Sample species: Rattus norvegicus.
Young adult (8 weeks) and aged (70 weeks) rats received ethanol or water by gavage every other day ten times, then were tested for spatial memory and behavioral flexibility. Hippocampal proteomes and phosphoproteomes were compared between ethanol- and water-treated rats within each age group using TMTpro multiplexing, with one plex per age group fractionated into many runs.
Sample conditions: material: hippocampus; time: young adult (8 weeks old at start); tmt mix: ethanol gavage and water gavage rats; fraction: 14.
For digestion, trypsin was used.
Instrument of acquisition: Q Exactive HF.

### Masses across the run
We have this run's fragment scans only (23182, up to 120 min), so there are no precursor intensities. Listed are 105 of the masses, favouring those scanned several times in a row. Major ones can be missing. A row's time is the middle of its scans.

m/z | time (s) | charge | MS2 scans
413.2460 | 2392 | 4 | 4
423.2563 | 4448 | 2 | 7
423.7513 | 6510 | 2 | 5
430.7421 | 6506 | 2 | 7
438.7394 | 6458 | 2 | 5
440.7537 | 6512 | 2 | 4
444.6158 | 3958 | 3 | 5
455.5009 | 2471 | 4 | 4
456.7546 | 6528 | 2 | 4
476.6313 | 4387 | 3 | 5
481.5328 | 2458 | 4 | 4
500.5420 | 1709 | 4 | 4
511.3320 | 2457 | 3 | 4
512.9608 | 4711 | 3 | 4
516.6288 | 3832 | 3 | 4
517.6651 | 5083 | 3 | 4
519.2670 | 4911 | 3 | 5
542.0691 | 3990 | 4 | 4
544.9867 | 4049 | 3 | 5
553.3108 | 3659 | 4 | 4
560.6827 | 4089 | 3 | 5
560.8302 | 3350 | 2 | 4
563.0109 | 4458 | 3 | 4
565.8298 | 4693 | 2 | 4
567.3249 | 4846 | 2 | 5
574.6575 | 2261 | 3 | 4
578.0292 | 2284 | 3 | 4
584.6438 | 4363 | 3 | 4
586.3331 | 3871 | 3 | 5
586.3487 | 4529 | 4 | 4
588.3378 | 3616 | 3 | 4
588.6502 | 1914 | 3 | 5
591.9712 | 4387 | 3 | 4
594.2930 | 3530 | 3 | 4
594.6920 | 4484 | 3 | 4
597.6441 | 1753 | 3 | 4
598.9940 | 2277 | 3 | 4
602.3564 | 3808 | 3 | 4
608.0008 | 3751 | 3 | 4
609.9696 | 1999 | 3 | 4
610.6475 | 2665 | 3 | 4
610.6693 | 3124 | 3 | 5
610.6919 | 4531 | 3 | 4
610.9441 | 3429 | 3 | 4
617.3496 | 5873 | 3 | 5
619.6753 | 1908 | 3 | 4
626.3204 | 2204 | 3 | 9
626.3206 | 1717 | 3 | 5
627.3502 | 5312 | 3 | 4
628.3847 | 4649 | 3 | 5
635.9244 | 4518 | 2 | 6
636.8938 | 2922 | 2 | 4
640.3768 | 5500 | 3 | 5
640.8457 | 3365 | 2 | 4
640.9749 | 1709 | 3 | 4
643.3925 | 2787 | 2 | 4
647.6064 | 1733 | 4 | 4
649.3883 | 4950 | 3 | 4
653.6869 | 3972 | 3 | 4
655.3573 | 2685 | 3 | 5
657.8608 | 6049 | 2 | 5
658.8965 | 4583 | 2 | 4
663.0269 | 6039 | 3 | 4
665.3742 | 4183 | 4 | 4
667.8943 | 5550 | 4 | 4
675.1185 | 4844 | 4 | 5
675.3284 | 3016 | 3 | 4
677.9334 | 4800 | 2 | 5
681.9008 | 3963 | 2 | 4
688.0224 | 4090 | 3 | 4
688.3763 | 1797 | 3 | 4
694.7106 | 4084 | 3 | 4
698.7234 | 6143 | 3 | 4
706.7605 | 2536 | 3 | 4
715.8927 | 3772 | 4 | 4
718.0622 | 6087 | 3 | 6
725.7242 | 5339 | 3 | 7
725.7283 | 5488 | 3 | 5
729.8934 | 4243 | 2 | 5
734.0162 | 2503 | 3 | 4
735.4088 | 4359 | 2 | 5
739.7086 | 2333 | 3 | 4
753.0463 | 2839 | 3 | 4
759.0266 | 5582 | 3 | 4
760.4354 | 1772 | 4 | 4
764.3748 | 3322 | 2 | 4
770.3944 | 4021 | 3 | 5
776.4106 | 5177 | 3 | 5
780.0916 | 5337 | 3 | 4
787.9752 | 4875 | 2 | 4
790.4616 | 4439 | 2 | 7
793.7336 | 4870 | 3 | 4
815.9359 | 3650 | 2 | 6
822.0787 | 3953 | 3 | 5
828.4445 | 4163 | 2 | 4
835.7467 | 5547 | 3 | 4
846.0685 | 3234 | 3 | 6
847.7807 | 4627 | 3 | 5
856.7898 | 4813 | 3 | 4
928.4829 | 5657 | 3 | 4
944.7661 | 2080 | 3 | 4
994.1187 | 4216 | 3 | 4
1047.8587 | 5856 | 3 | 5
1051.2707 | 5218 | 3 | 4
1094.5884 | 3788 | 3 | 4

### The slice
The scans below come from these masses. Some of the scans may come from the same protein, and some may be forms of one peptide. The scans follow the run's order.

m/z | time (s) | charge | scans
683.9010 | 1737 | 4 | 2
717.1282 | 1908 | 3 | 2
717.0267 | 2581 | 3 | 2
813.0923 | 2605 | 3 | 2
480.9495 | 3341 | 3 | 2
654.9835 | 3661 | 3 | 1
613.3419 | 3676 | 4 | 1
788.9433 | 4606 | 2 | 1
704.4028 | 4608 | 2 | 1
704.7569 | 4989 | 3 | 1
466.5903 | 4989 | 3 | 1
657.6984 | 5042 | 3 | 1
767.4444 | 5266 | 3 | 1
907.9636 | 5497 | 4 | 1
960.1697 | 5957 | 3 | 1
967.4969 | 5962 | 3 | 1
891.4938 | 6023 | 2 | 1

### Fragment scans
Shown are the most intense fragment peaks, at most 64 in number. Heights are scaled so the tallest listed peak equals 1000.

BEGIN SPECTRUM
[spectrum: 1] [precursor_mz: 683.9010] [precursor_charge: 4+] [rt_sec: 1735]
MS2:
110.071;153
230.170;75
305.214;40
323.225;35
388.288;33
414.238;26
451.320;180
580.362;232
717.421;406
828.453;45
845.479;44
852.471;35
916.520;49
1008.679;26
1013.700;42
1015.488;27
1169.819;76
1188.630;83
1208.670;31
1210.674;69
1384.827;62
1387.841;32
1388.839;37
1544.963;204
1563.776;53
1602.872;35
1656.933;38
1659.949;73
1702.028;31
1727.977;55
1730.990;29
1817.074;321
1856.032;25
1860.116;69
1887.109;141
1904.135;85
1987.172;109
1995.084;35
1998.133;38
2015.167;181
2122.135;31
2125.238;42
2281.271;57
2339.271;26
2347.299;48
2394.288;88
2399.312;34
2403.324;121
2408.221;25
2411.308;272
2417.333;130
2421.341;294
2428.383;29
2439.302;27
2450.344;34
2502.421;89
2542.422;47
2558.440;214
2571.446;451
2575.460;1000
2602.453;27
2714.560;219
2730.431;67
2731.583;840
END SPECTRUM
Candidates:
1. [TMTpro]-K[TMTpro]K[TMTpro]PYDSANAQHEK[TMTpro] (prob. 99%)
From: RCG51066 (Elmod2, A6IYF4)
Peak assignments: y1+ 451.32 | y2+ 580.36 | y3+ 717.42 | y4+ 845.48 | y5+ 916.52 | y8+ 1188.63 | y11+ 1563.78 | b2+ 1169.82 | b5+ 1544.96 | b8+ 1817.07 | y4-NH3+ 828.45 | y4-H2O++ 414.24 | immonium H 110.07 | whole tag 305.21

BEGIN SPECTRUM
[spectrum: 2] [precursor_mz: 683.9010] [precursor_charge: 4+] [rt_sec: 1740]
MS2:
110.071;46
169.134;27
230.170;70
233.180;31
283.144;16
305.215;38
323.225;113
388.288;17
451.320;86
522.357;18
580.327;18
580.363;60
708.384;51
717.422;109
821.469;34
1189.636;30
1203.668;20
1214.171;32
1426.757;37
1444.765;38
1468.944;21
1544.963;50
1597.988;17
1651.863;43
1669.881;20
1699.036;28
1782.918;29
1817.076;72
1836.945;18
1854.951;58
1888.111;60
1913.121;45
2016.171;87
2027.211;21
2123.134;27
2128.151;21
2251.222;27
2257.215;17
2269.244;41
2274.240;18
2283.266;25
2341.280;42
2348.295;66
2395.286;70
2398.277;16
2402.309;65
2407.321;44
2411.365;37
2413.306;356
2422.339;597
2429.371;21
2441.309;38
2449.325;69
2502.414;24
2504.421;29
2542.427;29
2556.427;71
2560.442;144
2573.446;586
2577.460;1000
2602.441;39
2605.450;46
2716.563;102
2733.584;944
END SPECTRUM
The same precursor as scan 1 and at about the same time. The peaks in common include scan 1's b5+, b8+, y1+, y2+ and y3+.
Candidates:
1. [TMTpro]-K[TMTpro]K[TMTpro]PYDSANAQHEK[TMTpro] (prob. 90%)
From: RCG51066 (Elmod2, A6IYF4)
Peak assignments: y1+ 451.32 | y2+ 580.36 | y3+ 717.42 | b5+ 1544.96 | b8+ 1817.08 | b9+ 1888.11 | b10+ 2016.17 | immonium H 110.07 | whole tag 305.22

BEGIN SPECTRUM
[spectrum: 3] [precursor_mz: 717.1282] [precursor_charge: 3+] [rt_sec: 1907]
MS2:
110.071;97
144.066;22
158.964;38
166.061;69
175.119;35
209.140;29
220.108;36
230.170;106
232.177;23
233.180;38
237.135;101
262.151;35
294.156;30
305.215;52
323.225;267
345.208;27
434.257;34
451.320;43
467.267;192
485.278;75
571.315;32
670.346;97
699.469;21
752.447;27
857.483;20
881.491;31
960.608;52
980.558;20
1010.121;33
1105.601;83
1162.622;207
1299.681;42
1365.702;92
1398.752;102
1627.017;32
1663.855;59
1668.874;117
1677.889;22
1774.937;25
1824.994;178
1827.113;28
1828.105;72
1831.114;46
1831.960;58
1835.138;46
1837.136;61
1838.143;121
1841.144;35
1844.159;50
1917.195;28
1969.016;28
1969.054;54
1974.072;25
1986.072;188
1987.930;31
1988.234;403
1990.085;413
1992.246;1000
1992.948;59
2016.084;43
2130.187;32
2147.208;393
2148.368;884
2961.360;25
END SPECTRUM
Candidates:
1. [TMTpro]-K[TMTpro]K[TMTpro]VETEAK[TMTpro] (prob. 90%)
From: Structural maintenance of chromosomes protein 1A (Smc1a, Q9Z1M9)
Peak assignments: y1+ 451.32 | y4+ 752.45 | y5+ 881.49 | y6+ 980.56 | b4++ 699.47 | whole tag 305.22

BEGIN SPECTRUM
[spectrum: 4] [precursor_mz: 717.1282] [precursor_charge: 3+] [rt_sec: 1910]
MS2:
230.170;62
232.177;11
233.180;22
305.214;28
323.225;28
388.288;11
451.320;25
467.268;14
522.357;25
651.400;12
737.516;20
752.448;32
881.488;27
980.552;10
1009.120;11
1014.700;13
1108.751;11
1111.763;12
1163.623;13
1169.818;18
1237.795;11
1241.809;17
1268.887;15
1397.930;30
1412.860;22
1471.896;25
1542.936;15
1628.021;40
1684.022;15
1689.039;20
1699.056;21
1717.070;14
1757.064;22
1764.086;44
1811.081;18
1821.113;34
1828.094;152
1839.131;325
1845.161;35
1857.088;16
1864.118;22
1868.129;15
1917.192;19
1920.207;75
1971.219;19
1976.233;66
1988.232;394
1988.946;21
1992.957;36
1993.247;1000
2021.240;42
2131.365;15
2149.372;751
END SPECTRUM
The same precursor as scan 3 and at about the same time. The peaks in common include that scan's y1+, y4+, y5+ and y6+.
Candidates:
1. [TMTpro]-K[TMTpro]K[TMTpro]VETEAK[TMTpro] (prob. 90%)
From: Structural maintenance of chromosomes protein 1A (Smc1a, Q9Z1M9)
Peak assignments: y1+ 451.32 | y2+ 522.36 | y3+ 651.40 | y4+ 752.45 | y5+ 881.49 | y6+ 980.55 | y7+ 1412.86 | b1+ 737.52 | b2+ 1169.82 | b3+ 1268.89 | b4+ 1397.93 | b6+ 1628.02 | b7+ 1699.06 | precursor+ 2149.37 | whole tag 305.21

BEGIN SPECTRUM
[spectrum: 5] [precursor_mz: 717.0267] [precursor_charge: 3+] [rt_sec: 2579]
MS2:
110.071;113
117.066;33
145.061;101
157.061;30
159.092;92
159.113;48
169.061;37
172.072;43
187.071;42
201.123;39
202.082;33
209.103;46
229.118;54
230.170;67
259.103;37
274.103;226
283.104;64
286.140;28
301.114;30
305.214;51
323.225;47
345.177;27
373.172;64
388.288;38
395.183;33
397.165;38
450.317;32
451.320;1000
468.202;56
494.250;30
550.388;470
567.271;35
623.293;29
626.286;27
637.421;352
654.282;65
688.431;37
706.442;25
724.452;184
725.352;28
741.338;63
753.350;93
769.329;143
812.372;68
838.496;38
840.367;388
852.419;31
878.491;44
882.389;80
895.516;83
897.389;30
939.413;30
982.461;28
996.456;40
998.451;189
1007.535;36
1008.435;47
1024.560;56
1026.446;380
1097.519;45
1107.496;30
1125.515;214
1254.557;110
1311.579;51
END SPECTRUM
Candidates:
1. SGEVMQHAWVEGNSSVK[TMTpro] (prob. 99%)
From: Diacylglycerol kinase gamma (Dgkg, P49620)
Peak assignments: y1+ 451.32 | y2+ 550.39 | y3+ 637.42 | y4+ 724.45 | y5+ 838.50 | y6+ 895.52 | y7+ 1024.56 | b2+ 145.06 | b3+ 274.10 | b4+ 373.17 | b7+ 769.33 | b8+ 840.37 | b9+ 1026.45 | b10+ 1125.52 | b11+ 1254.56 | b12+ 1311.58 | y4-H2O+ 706.44 | y6-NH3+ 878.49 | y7-NH3+ 1007.54 | b9-H2O+ 1008.44 | b10-H2O+ 1107.50 | a2+ 117.07 | a4+ 345.18 | a7+ 741.34 | a8+ 812.37 | a9+ 998.45 | a10+ 1097.52 | int. GE-H2O 169.06 | int. GN 172.07 | int. GE 187.07 | int. EV-CO 201.12 | int. NS 202.08 | int. HA 209.10 | int. EV 229.12 | int. GNS 259.10 | int. EGN-H2O 283.10 | int. GEV 286.14 | int. EGN 301.11 | int. HAW 395.18 | int. MQH 397.17 | int. MQHA 468.20 | int. HAWV 494.25 | immonium H 110.07 | immonium W 159.09 | whole tag 305.21

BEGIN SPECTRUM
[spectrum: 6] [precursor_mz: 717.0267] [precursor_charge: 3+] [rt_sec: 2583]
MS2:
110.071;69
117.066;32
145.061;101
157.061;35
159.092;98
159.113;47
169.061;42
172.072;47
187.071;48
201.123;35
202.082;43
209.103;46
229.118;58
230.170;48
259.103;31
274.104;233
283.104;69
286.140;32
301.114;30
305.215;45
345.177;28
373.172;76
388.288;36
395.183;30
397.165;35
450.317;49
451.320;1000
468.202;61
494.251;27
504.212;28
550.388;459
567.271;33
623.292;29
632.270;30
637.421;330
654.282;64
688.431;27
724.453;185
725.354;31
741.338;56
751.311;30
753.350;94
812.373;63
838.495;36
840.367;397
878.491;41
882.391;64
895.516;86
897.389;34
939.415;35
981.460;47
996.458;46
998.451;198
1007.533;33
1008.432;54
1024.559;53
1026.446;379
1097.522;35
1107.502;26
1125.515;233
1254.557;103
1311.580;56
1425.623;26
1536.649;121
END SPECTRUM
Same precursor as scan 5 and at about the same time. Shared peaks include scan 5's b12+, y1+, y2+, y3+, y4+, y5+, y6+ and y7+.
Candidates:
1. SGEVMQHAWVEGNSSVK[TMTpro] (prob. 99%)
From: Diacylglycerol kinase gamma (Dgkg, P49620)
Peak assignments: y1+ 451.32 | y2+ 550.39 | y3+ 637.42 | y4+ 724.45 | y5+ 838.50 | y6+ 895.52 | y7+ 1024.56 | b2+ 145.06 | b3+ 274.10 | b4+ 373.17 | b5+ 504.21 | b6+ 632.27 | b8+ 840.37 | b9+ 1026.45 | b10+ 1125.52 | b11+ 1254.56 | b12+ 1311.58 | b13+ 1425.62 | y6-NH3+ 878.49 | y7-NH3+ 1007.53 | b9-H2O+ 1008.43 | b10-H2O+ 1107.50 | a2+ 117.07 | a4+ 345.18 | a8+ 812.37 | a9+ 998.45 | a10+ 1097.52 | int. GE-H2O 169.06 | int. GN 172.07 | int. GE 187.07 | int. EV-CO 201.12 | int. NS 202.08 | int. HA 209.10 | int. EV 229.12 | int. GNS 259.10 | int. EGN-H2O 283.10 | int. GEV 286.14 | int. EGN 301.11 | int. HAW 395.18 | int. MQH 397.17 | int. MQHA 468.20 | int. HAWV 494.25 | immonium H 110.07 | immonium W 159.09 | whole tag 305.22

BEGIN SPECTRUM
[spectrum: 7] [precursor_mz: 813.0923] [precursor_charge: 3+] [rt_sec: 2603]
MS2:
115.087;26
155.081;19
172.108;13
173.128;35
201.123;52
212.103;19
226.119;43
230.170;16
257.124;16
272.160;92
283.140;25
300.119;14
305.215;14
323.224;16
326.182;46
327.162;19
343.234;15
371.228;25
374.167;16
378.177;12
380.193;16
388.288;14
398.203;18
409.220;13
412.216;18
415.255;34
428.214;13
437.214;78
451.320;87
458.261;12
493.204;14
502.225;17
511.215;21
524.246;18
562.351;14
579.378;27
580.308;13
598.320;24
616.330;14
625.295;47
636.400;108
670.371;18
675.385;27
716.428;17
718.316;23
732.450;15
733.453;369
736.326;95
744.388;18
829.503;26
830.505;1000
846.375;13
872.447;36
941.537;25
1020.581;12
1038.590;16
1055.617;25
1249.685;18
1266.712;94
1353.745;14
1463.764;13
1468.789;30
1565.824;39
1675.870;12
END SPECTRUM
Candidates:
1. SLAVSSAQQPDSPGGPQPPGQK[TMTpro] (prob. 99%)
From: Intracellular hyaluronan-binding protein 4 (Habp4, A1L1K8)
Peak assignments: y1+ 451.32 | y2+ 579.38 | y3+ 636.40 | y4+ 733.45 | y5+ 830.51 | y7+ 1055.62 | y10+ 1266.71 | y11+ 1353.75 | y13+ 1565.82 | b2+ 201.12 | b3+ 272.16 | b4+ 371.23 | b5+ 458.26 | b7+ 616.33 | b8+ 744.39 | b9+ 872.45 | y2-NH3+ 562.35 | y4-NH3+ 716.43 | y6-NH3+ 941.54 | y7-NH3+ 1038.59 | y10-NH3+ 1249.69 | y14-H2O+ 1675.87 | b7-H2O+ 598.32 | a2+ 173.13 | a4+ 343.23 | int. PG 155.08 | int. PGG 212.10 | int. QP 226.12 | int. QQ 257.12 | int. GPQ 283.14 | int. PDS 300.12 | int. SSAQ 374.17 | int. GPQP 380.19 | int. PGGPQ 437.21 | int. PDSPGG 511.22 | whole tag 305.22

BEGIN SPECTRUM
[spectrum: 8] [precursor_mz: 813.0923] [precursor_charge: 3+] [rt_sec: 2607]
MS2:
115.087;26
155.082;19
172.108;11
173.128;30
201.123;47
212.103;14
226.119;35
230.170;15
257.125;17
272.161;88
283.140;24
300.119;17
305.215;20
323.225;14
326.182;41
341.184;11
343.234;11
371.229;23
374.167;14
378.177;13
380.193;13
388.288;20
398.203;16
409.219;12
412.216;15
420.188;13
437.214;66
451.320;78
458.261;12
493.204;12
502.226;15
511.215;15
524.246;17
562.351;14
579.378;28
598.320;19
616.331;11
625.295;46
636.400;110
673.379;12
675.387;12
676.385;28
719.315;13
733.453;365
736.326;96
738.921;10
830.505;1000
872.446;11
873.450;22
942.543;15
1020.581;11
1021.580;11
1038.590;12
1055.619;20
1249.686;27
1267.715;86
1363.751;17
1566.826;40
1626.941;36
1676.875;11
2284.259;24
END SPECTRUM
Same precursor as scan 7 and at about the same time. The peaks in common include that scan's b7+, b9+, y1+, y2+, y3+, y4+, y5+ and y7+.
Candidates:
1. SLAVSSAQQPDSPGGPQPPGQK[TMTpro] (prob. 99%)
From: Intracellular hyaluronan-binding protein 4 (Habp4, A1L1K8)
Peak assignments: y1+ 451.32 | y2+ 579.38 | y3+ 636.40 | y4+ 733.45 | y5+ 830.51 | y7+ 1055.62 | b2+ 201.12 | b3+ 272.16 | b4+ 371.23 | b5+ 458.26 | b7+ 616.33 | b9+ 872.45 | y2-NH3+ 562.35 | y7-NH3+ 1038.59 | y10-NH3+ 1249.69 | b7-H2O+ 598.32 | a2+ 173.13 | a4+ 343.23 | int. PG 155.08 | int. PGG 212.10 | int. QP 226.12 | int. QQ 257.13 | int. GPQ 283.14 | int. PDS 300.12 | int. SSAQ 374.17 | int. GPQP 380.19 | int. PGGPQ 437.21 | int. PDSPGG 511.22 | whole tag 305.22

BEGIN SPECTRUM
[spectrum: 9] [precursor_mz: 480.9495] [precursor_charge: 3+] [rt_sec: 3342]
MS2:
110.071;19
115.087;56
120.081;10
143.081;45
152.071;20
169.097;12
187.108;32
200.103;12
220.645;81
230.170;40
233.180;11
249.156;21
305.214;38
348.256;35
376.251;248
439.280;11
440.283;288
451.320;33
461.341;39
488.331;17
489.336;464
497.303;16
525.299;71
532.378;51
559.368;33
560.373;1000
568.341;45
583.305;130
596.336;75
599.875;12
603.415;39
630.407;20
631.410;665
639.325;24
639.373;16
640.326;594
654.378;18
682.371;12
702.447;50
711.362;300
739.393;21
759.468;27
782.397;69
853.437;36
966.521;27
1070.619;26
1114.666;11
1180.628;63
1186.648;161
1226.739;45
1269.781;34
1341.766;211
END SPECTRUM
Candidates: unknown

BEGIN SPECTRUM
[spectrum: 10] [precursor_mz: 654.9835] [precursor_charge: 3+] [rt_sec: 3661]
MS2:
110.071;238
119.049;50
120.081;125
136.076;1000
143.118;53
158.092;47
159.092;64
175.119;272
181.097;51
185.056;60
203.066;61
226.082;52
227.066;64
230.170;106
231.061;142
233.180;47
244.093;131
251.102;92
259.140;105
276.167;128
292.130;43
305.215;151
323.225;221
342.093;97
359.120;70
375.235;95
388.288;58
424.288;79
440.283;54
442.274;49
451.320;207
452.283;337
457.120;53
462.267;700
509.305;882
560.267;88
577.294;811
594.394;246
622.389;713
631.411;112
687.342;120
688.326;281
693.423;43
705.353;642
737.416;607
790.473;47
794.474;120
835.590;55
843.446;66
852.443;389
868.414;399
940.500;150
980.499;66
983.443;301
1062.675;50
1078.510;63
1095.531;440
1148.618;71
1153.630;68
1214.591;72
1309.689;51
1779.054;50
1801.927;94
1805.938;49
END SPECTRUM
Candidates:
1. [TMTpro]-FGIDDQDYQN[Deamidated]SVTR (prob. 99%)
From: Phosphatidylinositol 5-phosphate 4-kinase type-2 beta (Pip4k2b, O88377)
Peak assignments: y1+ 175.12 | y2+ 276.17 | y3+ 375.24 | y4+ 462.27 | y5+ 577.29 | y6+ 705.35 | y7+ 868.41 | y8+ 983.44 | b1+ 452.28 | b2+ 509.31 | b3+ 622.39 | b4+ 737.42 | b5+ 852.44 | b6+ 980.50 | b7+ 1095.53 | y1-NH3+ 158.09 | y2-NH3+ 259.14 | y5-NH3+ 560.27 | y6-H2O+ 687.34 | y6-NH3+ 688.33 | b7-NH3+ 1078.51 | a1+ 424.29 | a3+ 594.39 | int. N[Deamidated]S-H2O 185.06 | int. N[Deamidated]S 203.07 | int. DD 231.06 | int. DQ 244.09 | int. YQ 292.13 | int. DDQ 359.12 | immonium F 120.08 | immonium Y 136.08 | whole tag 305.22

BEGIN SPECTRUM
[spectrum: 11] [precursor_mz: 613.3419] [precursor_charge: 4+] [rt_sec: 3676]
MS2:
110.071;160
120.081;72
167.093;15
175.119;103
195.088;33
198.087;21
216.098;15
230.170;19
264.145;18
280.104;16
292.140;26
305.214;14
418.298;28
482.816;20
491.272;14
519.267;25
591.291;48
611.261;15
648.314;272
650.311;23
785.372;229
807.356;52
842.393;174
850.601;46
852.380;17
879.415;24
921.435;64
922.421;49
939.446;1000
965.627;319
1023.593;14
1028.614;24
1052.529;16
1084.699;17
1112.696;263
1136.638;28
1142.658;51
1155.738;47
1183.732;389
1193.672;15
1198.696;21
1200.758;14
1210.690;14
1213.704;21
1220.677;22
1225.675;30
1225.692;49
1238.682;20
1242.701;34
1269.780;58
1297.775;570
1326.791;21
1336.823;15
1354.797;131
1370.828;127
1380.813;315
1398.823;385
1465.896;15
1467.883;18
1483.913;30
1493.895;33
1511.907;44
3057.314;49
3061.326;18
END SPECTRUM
Candidates:
1. [TMTpro]-IK[TMTpro]DFANTIPGHGGIMDR (prob. 99%)
From: Phosphatidate cytidylyltransferase 1 (Cds1, O35052) (or a close relative)
Peak assignments: y1+ 175.12 | y5+ 591.29 | y6+ 648.31 | y7+ 785.37 | y8+ 842.39 | y9+ 939.45 | y10+ 1052.53 | b1+ 418.30 | b2+ 850.60 | b3+ 965.63 | b4+ 1112.70 | b5+ 1183.73 | b6+ 1297.78 | b7+ 1398.82 | b8+ 1511.91 | y9-H2O+ 921.44 | y9-NH3+ 922.42 | b7-H2O+ 1380.81 | b8-H2O+ 1493.90 | a4+ 1084.70 | a5+ 1155.74 | a6+ 1269.78 | a7+ 1370.83 | a8+ 1483.91 | precursor++ 1225.68 | int. GH-CO 167.09 | int. GH 195.09 | int. NT-H2O 198.09 | int. NT 216.10 | int. PGH 292.14 | int. PGHGGI 519.27 | immonium H 110.07 | immonium F 120.08 | whole tag 305.21

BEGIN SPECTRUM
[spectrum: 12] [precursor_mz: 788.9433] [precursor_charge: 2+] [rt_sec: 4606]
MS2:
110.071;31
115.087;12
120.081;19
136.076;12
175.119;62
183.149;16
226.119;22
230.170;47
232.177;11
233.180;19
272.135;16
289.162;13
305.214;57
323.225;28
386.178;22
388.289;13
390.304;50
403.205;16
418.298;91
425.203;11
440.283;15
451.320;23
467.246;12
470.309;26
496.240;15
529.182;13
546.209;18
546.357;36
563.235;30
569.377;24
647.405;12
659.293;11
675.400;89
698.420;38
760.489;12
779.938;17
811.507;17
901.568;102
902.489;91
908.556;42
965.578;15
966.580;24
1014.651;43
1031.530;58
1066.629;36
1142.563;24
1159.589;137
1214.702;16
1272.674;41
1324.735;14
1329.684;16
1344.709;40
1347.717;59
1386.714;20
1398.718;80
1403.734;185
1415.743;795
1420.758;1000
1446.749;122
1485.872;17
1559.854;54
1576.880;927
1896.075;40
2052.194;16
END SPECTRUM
Candidates:
1. [TMTpro]-LQELLLC[Carbamidomethyl]NNR (prob. 99%)
From: Geranylgeranyl transferase type-2 subunit alpha (Rabggta, Q08602)
Peak assignments: y1+ 175.12 | y2+ 289.16 | y3+ 403.21 | y4+ 563.24 | y7+ 902.49 | y8+ 1031.53 | y9+ 1159.59 | b1+ 418.30 | b2+ 546.36 | b3+ 675.40 | b5+ 901.57 | b6+ 1014.65 | y2-NH3+ 272.14 | y3-NH3+ 386.18 | y4-NH3+ 546.21 | y5-NH3+ 659.29 | y9-NH3+ 1142.56 | a1+ 390.30 | a3+ 647.41 | precursor-H2O++ 779.94 | precursor+ 1576.88 | whole tag 305.21

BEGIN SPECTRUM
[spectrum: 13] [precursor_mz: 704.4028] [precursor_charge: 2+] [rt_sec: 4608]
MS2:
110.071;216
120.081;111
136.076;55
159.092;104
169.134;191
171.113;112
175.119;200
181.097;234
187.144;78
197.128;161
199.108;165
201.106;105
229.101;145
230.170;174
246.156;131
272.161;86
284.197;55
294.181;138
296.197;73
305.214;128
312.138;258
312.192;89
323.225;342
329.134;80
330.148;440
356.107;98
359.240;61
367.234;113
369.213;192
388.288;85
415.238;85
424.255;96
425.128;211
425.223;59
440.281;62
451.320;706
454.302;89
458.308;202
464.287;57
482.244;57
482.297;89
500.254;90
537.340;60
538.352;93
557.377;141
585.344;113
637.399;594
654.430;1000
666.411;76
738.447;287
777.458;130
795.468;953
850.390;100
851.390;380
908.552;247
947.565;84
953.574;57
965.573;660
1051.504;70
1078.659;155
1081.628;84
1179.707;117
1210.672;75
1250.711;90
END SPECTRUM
Candidates:
1. MPTLGLGTWK[TMTpro] (prob. 99%)
From: Aldo-keto reductase family 1 member B1 (Akr1b1, P07943)
Peak assignments: y1+ 451.32 | y2+ 637.40 | y3+ 738.45 | y4+ 795.47 | y5+ 908.55 | y6+ 965.57 | y7+ 1078.66 | y8+ 1179.71 | b2+ 229.10 | b3+ 330.15 | b5+ 500.25 | y4-H2O+ 777.46 | y6-H2O+ 947.57 | b3-H2O+ 312.14 | b4-H2O+ 425.22 | b5-H2O+ 482.24 | a2+ 201.11 | int. LG 171.11 | int. PT-H2O 181.10 | int. PT 199.11 | int. TLG 272.16 | int. LGL 284.20 | int. PTL-H2O 294.18 | int. PTL 312.19 | int. PTLG 369.21 | int. PTLGL 482.30 | immonium W 159.09 | whole tag 305.21

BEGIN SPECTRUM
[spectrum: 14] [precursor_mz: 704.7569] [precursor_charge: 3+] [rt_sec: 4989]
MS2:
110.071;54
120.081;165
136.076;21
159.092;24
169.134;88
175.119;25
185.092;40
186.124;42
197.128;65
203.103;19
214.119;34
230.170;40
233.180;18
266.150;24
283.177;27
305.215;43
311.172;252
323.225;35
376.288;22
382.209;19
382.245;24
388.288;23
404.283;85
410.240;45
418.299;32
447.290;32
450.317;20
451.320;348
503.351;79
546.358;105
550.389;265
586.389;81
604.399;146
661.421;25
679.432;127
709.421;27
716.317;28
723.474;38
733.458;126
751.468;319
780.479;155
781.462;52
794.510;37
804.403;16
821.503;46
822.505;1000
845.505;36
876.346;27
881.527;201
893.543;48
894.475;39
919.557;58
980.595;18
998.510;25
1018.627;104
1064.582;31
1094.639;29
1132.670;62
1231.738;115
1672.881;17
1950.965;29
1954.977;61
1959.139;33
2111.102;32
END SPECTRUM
Candidates:
1. [TMTpro]-VVTFAPVNVTTEVK[TMTpro] (prob. 99%)
From: Elongation factor 1-alpha 1 (Eef1a1, P62630)
Peak assignments: y1+ 451.32 | y2+ 550.39 | y3+ 679.43 | y4+ 780.48 | y5+ 881.53 | y6+ 980.60 | y7+ 1094.64 | b1+ 404.28 | b2+ 503.35 | b3+ 604.40 | b4+ 751.47 | b5+ 822.51 | b6+ 919.56 | b7+ 1018.63 | b8+ 1132.67 | b9+ 1231.74 | y3-H2O+ 661.42 | b3-H2O+ 586.39 | b4-H2O+ 733.46 | a1+ 376.29 | a4+ 723.47 | a5+ 794.51 | int. PV-CO 169.13 | int. TT-H2O 185.09 | int. VN-CO 186.12 | int. PV 197.13 | int. TT 203.10 | int. VN 214.12 | int. PVN 311.17 | int. APVN 382.21 | int. PVNV 410.24 | immonium F 120.08 | whole tag 305.22

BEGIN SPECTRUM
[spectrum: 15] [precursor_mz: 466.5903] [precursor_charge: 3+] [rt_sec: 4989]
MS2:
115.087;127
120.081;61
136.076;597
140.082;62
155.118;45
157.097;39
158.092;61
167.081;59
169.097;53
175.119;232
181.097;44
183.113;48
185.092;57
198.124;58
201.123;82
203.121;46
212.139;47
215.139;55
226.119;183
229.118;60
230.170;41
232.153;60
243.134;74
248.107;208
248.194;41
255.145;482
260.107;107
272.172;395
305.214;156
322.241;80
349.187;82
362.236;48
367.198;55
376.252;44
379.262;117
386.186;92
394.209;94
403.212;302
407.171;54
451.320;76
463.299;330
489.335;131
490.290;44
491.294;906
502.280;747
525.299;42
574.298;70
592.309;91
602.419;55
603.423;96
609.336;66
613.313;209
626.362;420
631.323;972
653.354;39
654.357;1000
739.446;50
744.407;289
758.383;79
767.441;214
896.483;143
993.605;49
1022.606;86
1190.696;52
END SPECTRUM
Candidates:
1. [TMTpro]-WYLEVMPR (prob. 99%)
From: Diacylglycerol kinase gamma (Dgkg, P49620)
Peak assignments: y1+ 175.12 | y2+ 272.17 | y3+ 403.21 | y4+ 502.28 | y5+ 631.32 | y6+ 744.41 | b1+ 491.29 | b2+ 654.36 | b3+ 767.44 | b4+ 896.48 | y1-NH3+ 158.09 | y2-NH3+ 255.15 | y3-NH3+ 386.19 | y4-NH3++ 243.13 | y5-H2O+ 613.31 | a1+ 463.30 | a2+ 626.36 | a3+ 739.45 | int. EV-CO 201.12 | int. EV 229.12 | immonium Y 136.08 | whole tag 305.21

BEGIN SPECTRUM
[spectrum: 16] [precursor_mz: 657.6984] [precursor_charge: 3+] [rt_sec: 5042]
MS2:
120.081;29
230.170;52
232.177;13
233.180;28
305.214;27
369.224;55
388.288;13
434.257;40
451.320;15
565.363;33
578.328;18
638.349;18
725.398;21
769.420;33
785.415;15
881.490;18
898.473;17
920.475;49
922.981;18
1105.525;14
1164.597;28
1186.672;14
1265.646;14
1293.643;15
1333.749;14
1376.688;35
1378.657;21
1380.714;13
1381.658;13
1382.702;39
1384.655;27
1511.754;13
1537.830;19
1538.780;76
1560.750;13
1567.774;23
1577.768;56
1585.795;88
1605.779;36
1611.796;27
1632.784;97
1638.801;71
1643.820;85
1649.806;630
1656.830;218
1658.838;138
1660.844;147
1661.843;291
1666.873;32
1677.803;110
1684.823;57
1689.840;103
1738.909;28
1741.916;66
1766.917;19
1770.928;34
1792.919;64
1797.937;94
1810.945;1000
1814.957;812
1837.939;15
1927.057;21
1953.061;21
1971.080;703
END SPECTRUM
Candidates: no peptide assigned

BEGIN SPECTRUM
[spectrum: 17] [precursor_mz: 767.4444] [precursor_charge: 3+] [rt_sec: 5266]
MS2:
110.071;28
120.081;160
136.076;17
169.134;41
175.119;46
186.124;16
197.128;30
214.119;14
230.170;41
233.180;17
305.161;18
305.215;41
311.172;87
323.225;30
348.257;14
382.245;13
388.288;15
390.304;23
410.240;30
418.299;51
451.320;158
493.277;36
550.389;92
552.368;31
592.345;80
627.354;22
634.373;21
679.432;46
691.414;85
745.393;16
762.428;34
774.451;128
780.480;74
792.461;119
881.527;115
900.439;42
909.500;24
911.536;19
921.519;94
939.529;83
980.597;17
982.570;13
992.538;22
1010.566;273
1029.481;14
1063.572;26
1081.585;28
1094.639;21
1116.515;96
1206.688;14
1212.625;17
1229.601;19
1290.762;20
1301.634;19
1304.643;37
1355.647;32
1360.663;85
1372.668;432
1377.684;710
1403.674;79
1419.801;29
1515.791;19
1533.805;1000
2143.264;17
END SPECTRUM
Against scan 14, the neutral mass is about 188.06 Da heavier. Shared peaks include scan 14's y1+, y2+, y3+, y4+, y5+, y6+ and y7+. Shifted by that mass: scan 14's b1+ to 592.35 (b3+ here), b2+ to 691.41 (b4+ here), b3+ to 792.46 (b5+ here), b4+ to 939.53 (b6+ here), b5+ to 1010.57 (b7+ here).
Candidates:
1. [TMTpro]-GMVVTFAPVNVTTEVK[TMTpro] (prob. 99%)
From: Elongation factor 1-alpha 1 (Eef1a1, P62630)
Peak assignments: y1+ 451.32 | y2+ 550.39 | y3+ 679.43 | y4+ 780.48 | y5+ 881.53 | y6+ 980.60 | y7+ 1094.64 | y9+ 1290.76 | b2+ 493.28 | b3+ 592.35 | b4+ 691.41 | b5+ 792.46 | b6+ 939.53 | b7+ 1010.57 | b9+ 1206.69 | b11+ 1419.80 | b5-H2O+ 774.45 | b6-H2O+ 921.52 | a6+ 911.54 | a7+ 982.57 | int. PVN 311.17 | int. PVNV 410.24 | immonium F 120.08 | whole tag 305.22

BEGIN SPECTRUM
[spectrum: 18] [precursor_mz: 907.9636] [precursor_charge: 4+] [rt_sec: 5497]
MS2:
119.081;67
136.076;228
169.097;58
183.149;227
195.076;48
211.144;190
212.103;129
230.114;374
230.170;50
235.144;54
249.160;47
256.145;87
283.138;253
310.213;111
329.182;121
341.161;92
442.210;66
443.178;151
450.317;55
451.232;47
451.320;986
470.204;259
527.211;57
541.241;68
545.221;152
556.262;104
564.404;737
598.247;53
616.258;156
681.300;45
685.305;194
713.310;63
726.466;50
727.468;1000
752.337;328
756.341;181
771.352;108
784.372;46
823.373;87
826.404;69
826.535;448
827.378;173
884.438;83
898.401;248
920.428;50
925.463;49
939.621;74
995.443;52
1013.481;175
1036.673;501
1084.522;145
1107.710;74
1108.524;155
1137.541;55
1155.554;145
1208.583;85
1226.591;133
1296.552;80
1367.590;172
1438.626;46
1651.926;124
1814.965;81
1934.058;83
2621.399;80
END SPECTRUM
Candidates:
1. TQVPSEELEAAAPWGEPNAPASSSDAPIVYLK[TMTpro] (prob. 99%)
From: Diacylglycerol kinase gamma (Dgkg, P49620)
Peak assignments: y1+ 451.32 | y2+ 564.40 | y3+ 727.47 | y4+ 826.54 | y5+ 939.62 | y6+ 1036.67 | y7+ 1107.71 | y13+ 1651.93 | y16+ 1934.06 | b2+ 230.11 | b3+ 329.18 | b7+ 771.35 | b8+ 884.44 | b9+ 1013.48 | b10+ 1084.52 | b11+ 1155.55 | b12+ 1226.59 | b2-H2O+ 212.10 | b11-H2O+ 1137.54 | b12-H2O+ 1208.58 | int. AP 169.10 | int. PI-CO 183.15 | int. PI 211.14 | int. PNA 283.14 | int. PIV 310.21 | int. PWG 341.16 | int. PSEE 443.18 | int. PNAPA 451.23 | int. PWGE 470.20 | int. PASSSD 545.22 | int. PSEEL 556.26 | int. PWGEPN 681.30 | int. PSEELE 685.31 | immonium Y 136.08

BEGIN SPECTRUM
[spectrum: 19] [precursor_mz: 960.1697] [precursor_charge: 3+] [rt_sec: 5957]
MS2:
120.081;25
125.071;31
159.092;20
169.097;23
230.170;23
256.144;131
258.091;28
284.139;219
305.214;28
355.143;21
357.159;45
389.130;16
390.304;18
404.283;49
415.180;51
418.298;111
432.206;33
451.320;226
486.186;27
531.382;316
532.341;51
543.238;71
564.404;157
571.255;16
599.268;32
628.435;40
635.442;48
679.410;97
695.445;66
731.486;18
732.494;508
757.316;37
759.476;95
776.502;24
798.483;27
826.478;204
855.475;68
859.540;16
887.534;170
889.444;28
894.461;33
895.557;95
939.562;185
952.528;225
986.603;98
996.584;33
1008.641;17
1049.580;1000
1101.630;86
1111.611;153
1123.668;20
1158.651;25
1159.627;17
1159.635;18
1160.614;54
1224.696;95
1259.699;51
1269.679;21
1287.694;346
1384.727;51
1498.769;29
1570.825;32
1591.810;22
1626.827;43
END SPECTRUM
Candidates:
1. [TMTpro]-LLPMQVDGEPWMQPPC[Carbamidomethyl]MIK[TMTpro] (prob. 99%)
From: Diacylglycerol kinase gamma (Dgkg, P49620)
Peak assignments: y1+ 451.32 | y2+ 564.40 | y3+ 695.45 | y4+ 855.48 | y5+ 952.53 | y6+ 1049.58 | y10+ 1591.81 | y12++ 889.44 | b1+ 418.30 | b2+ 531.38 | b3+ 628.44 | b4+ 759.48 | b5+ 887.53 | b6+ 986.60 | b7+ 1101.63 | b8+ 1158.65 | b9+ 1287.69 | b11+ 1570.83 | y7-NH3+ 1160.61 | b9-H2O+ 1269.68 | a1+ 390.30 | a5+ 859.54 | a9+ 1259.70 | int. PW-CO 256.14 | int. PC[Carbamidomethyl] 258.09 | int. PW 284.14 | int. PPC[Carbamidomethyl] 355.14 | int. PMQ 357.16 | int. PC[Carbamidomethyl]M 389.13 | int. PWM 415.18 | int. PPC[Carbamidomethyl]M 486.19 | int. PWMQ 543.24 | int. PMQVD 571.26 | int. PPC[Carbamidomethyl]MI 599.27 | immonium W 159.09 | whole tag 305.21

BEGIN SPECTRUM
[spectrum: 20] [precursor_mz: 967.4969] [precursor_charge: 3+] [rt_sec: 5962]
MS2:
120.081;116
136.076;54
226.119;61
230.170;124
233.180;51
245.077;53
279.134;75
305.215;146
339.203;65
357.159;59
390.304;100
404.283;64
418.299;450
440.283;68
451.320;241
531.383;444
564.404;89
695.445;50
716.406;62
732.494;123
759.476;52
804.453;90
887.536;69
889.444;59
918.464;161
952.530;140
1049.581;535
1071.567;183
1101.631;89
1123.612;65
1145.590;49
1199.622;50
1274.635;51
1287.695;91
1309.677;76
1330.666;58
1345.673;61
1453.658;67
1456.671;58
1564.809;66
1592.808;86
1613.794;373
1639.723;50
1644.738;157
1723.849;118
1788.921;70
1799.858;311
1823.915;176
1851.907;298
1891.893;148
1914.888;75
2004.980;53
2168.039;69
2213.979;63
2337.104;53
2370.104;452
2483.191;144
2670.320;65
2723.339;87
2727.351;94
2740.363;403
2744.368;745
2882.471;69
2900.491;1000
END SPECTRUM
Relative to scan 19, the neutral mass is about 21.98 Da heavier. The peaks in common include that scan's b4+, b5+, b7+, y1+, y2+, y3+, y5+ and y6+. Moved by the same mass: scan 19's b9+ to 1309.68, b11+ to 1592.81.
Candidates:
1. [TMTpro]-LLPMQVDGEPWMQPPC[Carbamidomethyl]MIK[TMTpro] and a sodium ion in place of a proton (+21.982 Da), position not fixed by the fragments (prob. 90%)
From: Diacylglycerol kinase gamma (Dgkg, P49620)
Peak assignments: y1+ 451.32 | y2+ 564.40 | y3+ 695.45 | y5+ 952.53 | y6+ 1049.58 | y12+ 1799.86 | y13+ 1914.89 | y17+ 2370.10 | y18+ 2483.19 | b1+ 418.30 | b2+ 531.38 | b4+ 759.48 | b5+ 887.54 | b7+ 1101.63 | b9+ 1309.68 | b11+ 1592.81 | b12+ 1723.85 | b13+ 1851.91 | b17+ 2337.10 | a1+ 390.30 | a11+ 1564.81 | a13+ 1823.92 | precursor+ 2900.49 | int. PMQ 357.16 | whole tag 305.22

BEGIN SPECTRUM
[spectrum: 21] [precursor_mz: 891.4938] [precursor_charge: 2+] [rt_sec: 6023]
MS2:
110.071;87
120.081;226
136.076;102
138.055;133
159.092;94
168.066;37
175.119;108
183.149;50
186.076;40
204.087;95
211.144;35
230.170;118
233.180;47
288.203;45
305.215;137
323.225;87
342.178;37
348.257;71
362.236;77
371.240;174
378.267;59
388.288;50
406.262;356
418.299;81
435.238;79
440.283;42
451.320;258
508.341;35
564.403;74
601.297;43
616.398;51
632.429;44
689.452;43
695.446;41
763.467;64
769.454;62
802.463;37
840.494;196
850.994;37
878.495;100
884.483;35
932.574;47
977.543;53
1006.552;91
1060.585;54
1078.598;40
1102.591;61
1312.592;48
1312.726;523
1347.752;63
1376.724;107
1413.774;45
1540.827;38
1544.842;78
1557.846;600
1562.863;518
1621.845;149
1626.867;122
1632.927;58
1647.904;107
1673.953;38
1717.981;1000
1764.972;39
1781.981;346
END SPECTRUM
Candidates:
1. [TMTpro]-TPLFDQIIDM[Oxidation]LR (prob. 99%)
From: Delta-1-pyrroline-5-carboxylate synthase (Aldh18a1, A0A8I6AAN3)
Peak assignments: y1+ 175.12 | y2+ 288.20 | y3+ 435.24 | y11+ 1376.72 | b1+ 406.26 | b3+ 616.40 | b4+ 763.47 | b5+ 878.50 | b6+ 1006.55 | b9+ 1347.75 | y3-CH4SO+ 371.24 | y7-CH4SO+ 840.49 | y9-CH4SO+ 1102.59 | y11-CH4SO+ 1312.73 | a1+ 378.27 | precursor+ 1781.98 | immonium F 120.08 | whole tag 305.22

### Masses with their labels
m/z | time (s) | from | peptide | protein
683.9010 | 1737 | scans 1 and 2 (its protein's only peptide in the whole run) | [TMTpro]-K[TMTpro]K[TMTpro]PYDSANAQHEK[TMTpro] | Elmod2 (rests on one peptide)
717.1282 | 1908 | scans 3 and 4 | [TMTpro]-K[TMTpro]K[TMTpro]VETEAK[TMTpro] | Smc1a
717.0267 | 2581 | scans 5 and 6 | SGEVMQHAWVEGNSSVK[TMTpro] | Dgkg
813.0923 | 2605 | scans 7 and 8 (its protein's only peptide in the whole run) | SLAVSSAQQPDSPGGPQPPGQK[TMTpro] | Habp4 (rests on one peptide)
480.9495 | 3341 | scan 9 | unassigned | -
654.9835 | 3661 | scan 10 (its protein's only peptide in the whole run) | [TMTpro]-FGIDDQDYQN[Deamidated]SVTR | Pip4k2b (rests on one peptide)
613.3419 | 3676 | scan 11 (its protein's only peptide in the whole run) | [TMTpro]-IK[TMTpro]DFANTIPGHGGIMDR | Cds1 (or a close relative) (rests on one peptide)
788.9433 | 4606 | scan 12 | [TMTpro]-LQELLLC[Carbamidomethyl]NNR | Rabggta
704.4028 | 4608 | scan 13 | MPTLGLGTWK[TMTpro] | Akr1b1
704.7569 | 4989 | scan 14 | [TMTpro]-VVTFAPVNVTTEVK[TMTpro] | Eef1a1
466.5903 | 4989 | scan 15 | [TMTpro]-WYLEVMPR | Dgkg
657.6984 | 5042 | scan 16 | unassigned | -
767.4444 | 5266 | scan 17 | [TMTpro]-GMVVTFAPVNVTTEVK[TMTpro] | Eef1a1
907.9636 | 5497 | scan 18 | TQVPSEELEAAAPWGEPNAPASSSDAPIVYLK[TMTpro] | Dgkg
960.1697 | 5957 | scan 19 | [TMTpro]-LLPMQVDGEPWMQPPC[Carbamidomethyl]MIK[TMTpro] | Dgkg
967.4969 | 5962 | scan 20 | [TMTpro]-LLPMQVDGEPWMQPPC[Carbamidomethyl]MIK[TMTpro] plus a sodium ion in place of a proton (+21.982 Da), site not determined | Dgkg
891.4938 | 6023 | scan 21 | [TMTpro]-TPLFDQIIDM[Oxidation]LR | Aldh18a1

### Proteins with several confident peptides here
- Scans 5, 6, 15, 18, 19 and 20: 4 peptides of Diacylglycerol kinase gamma (Dgkg, P49620). These scans cover residues 128-159, 328-344, 555-562 and 740-758 of its 788 residues.
- Scans 14 and 17: 2 peptides of Elongation factor 1-alpha 1 (Eef1a1, P62630). These scans cover residues 275-290 of its 462 residues.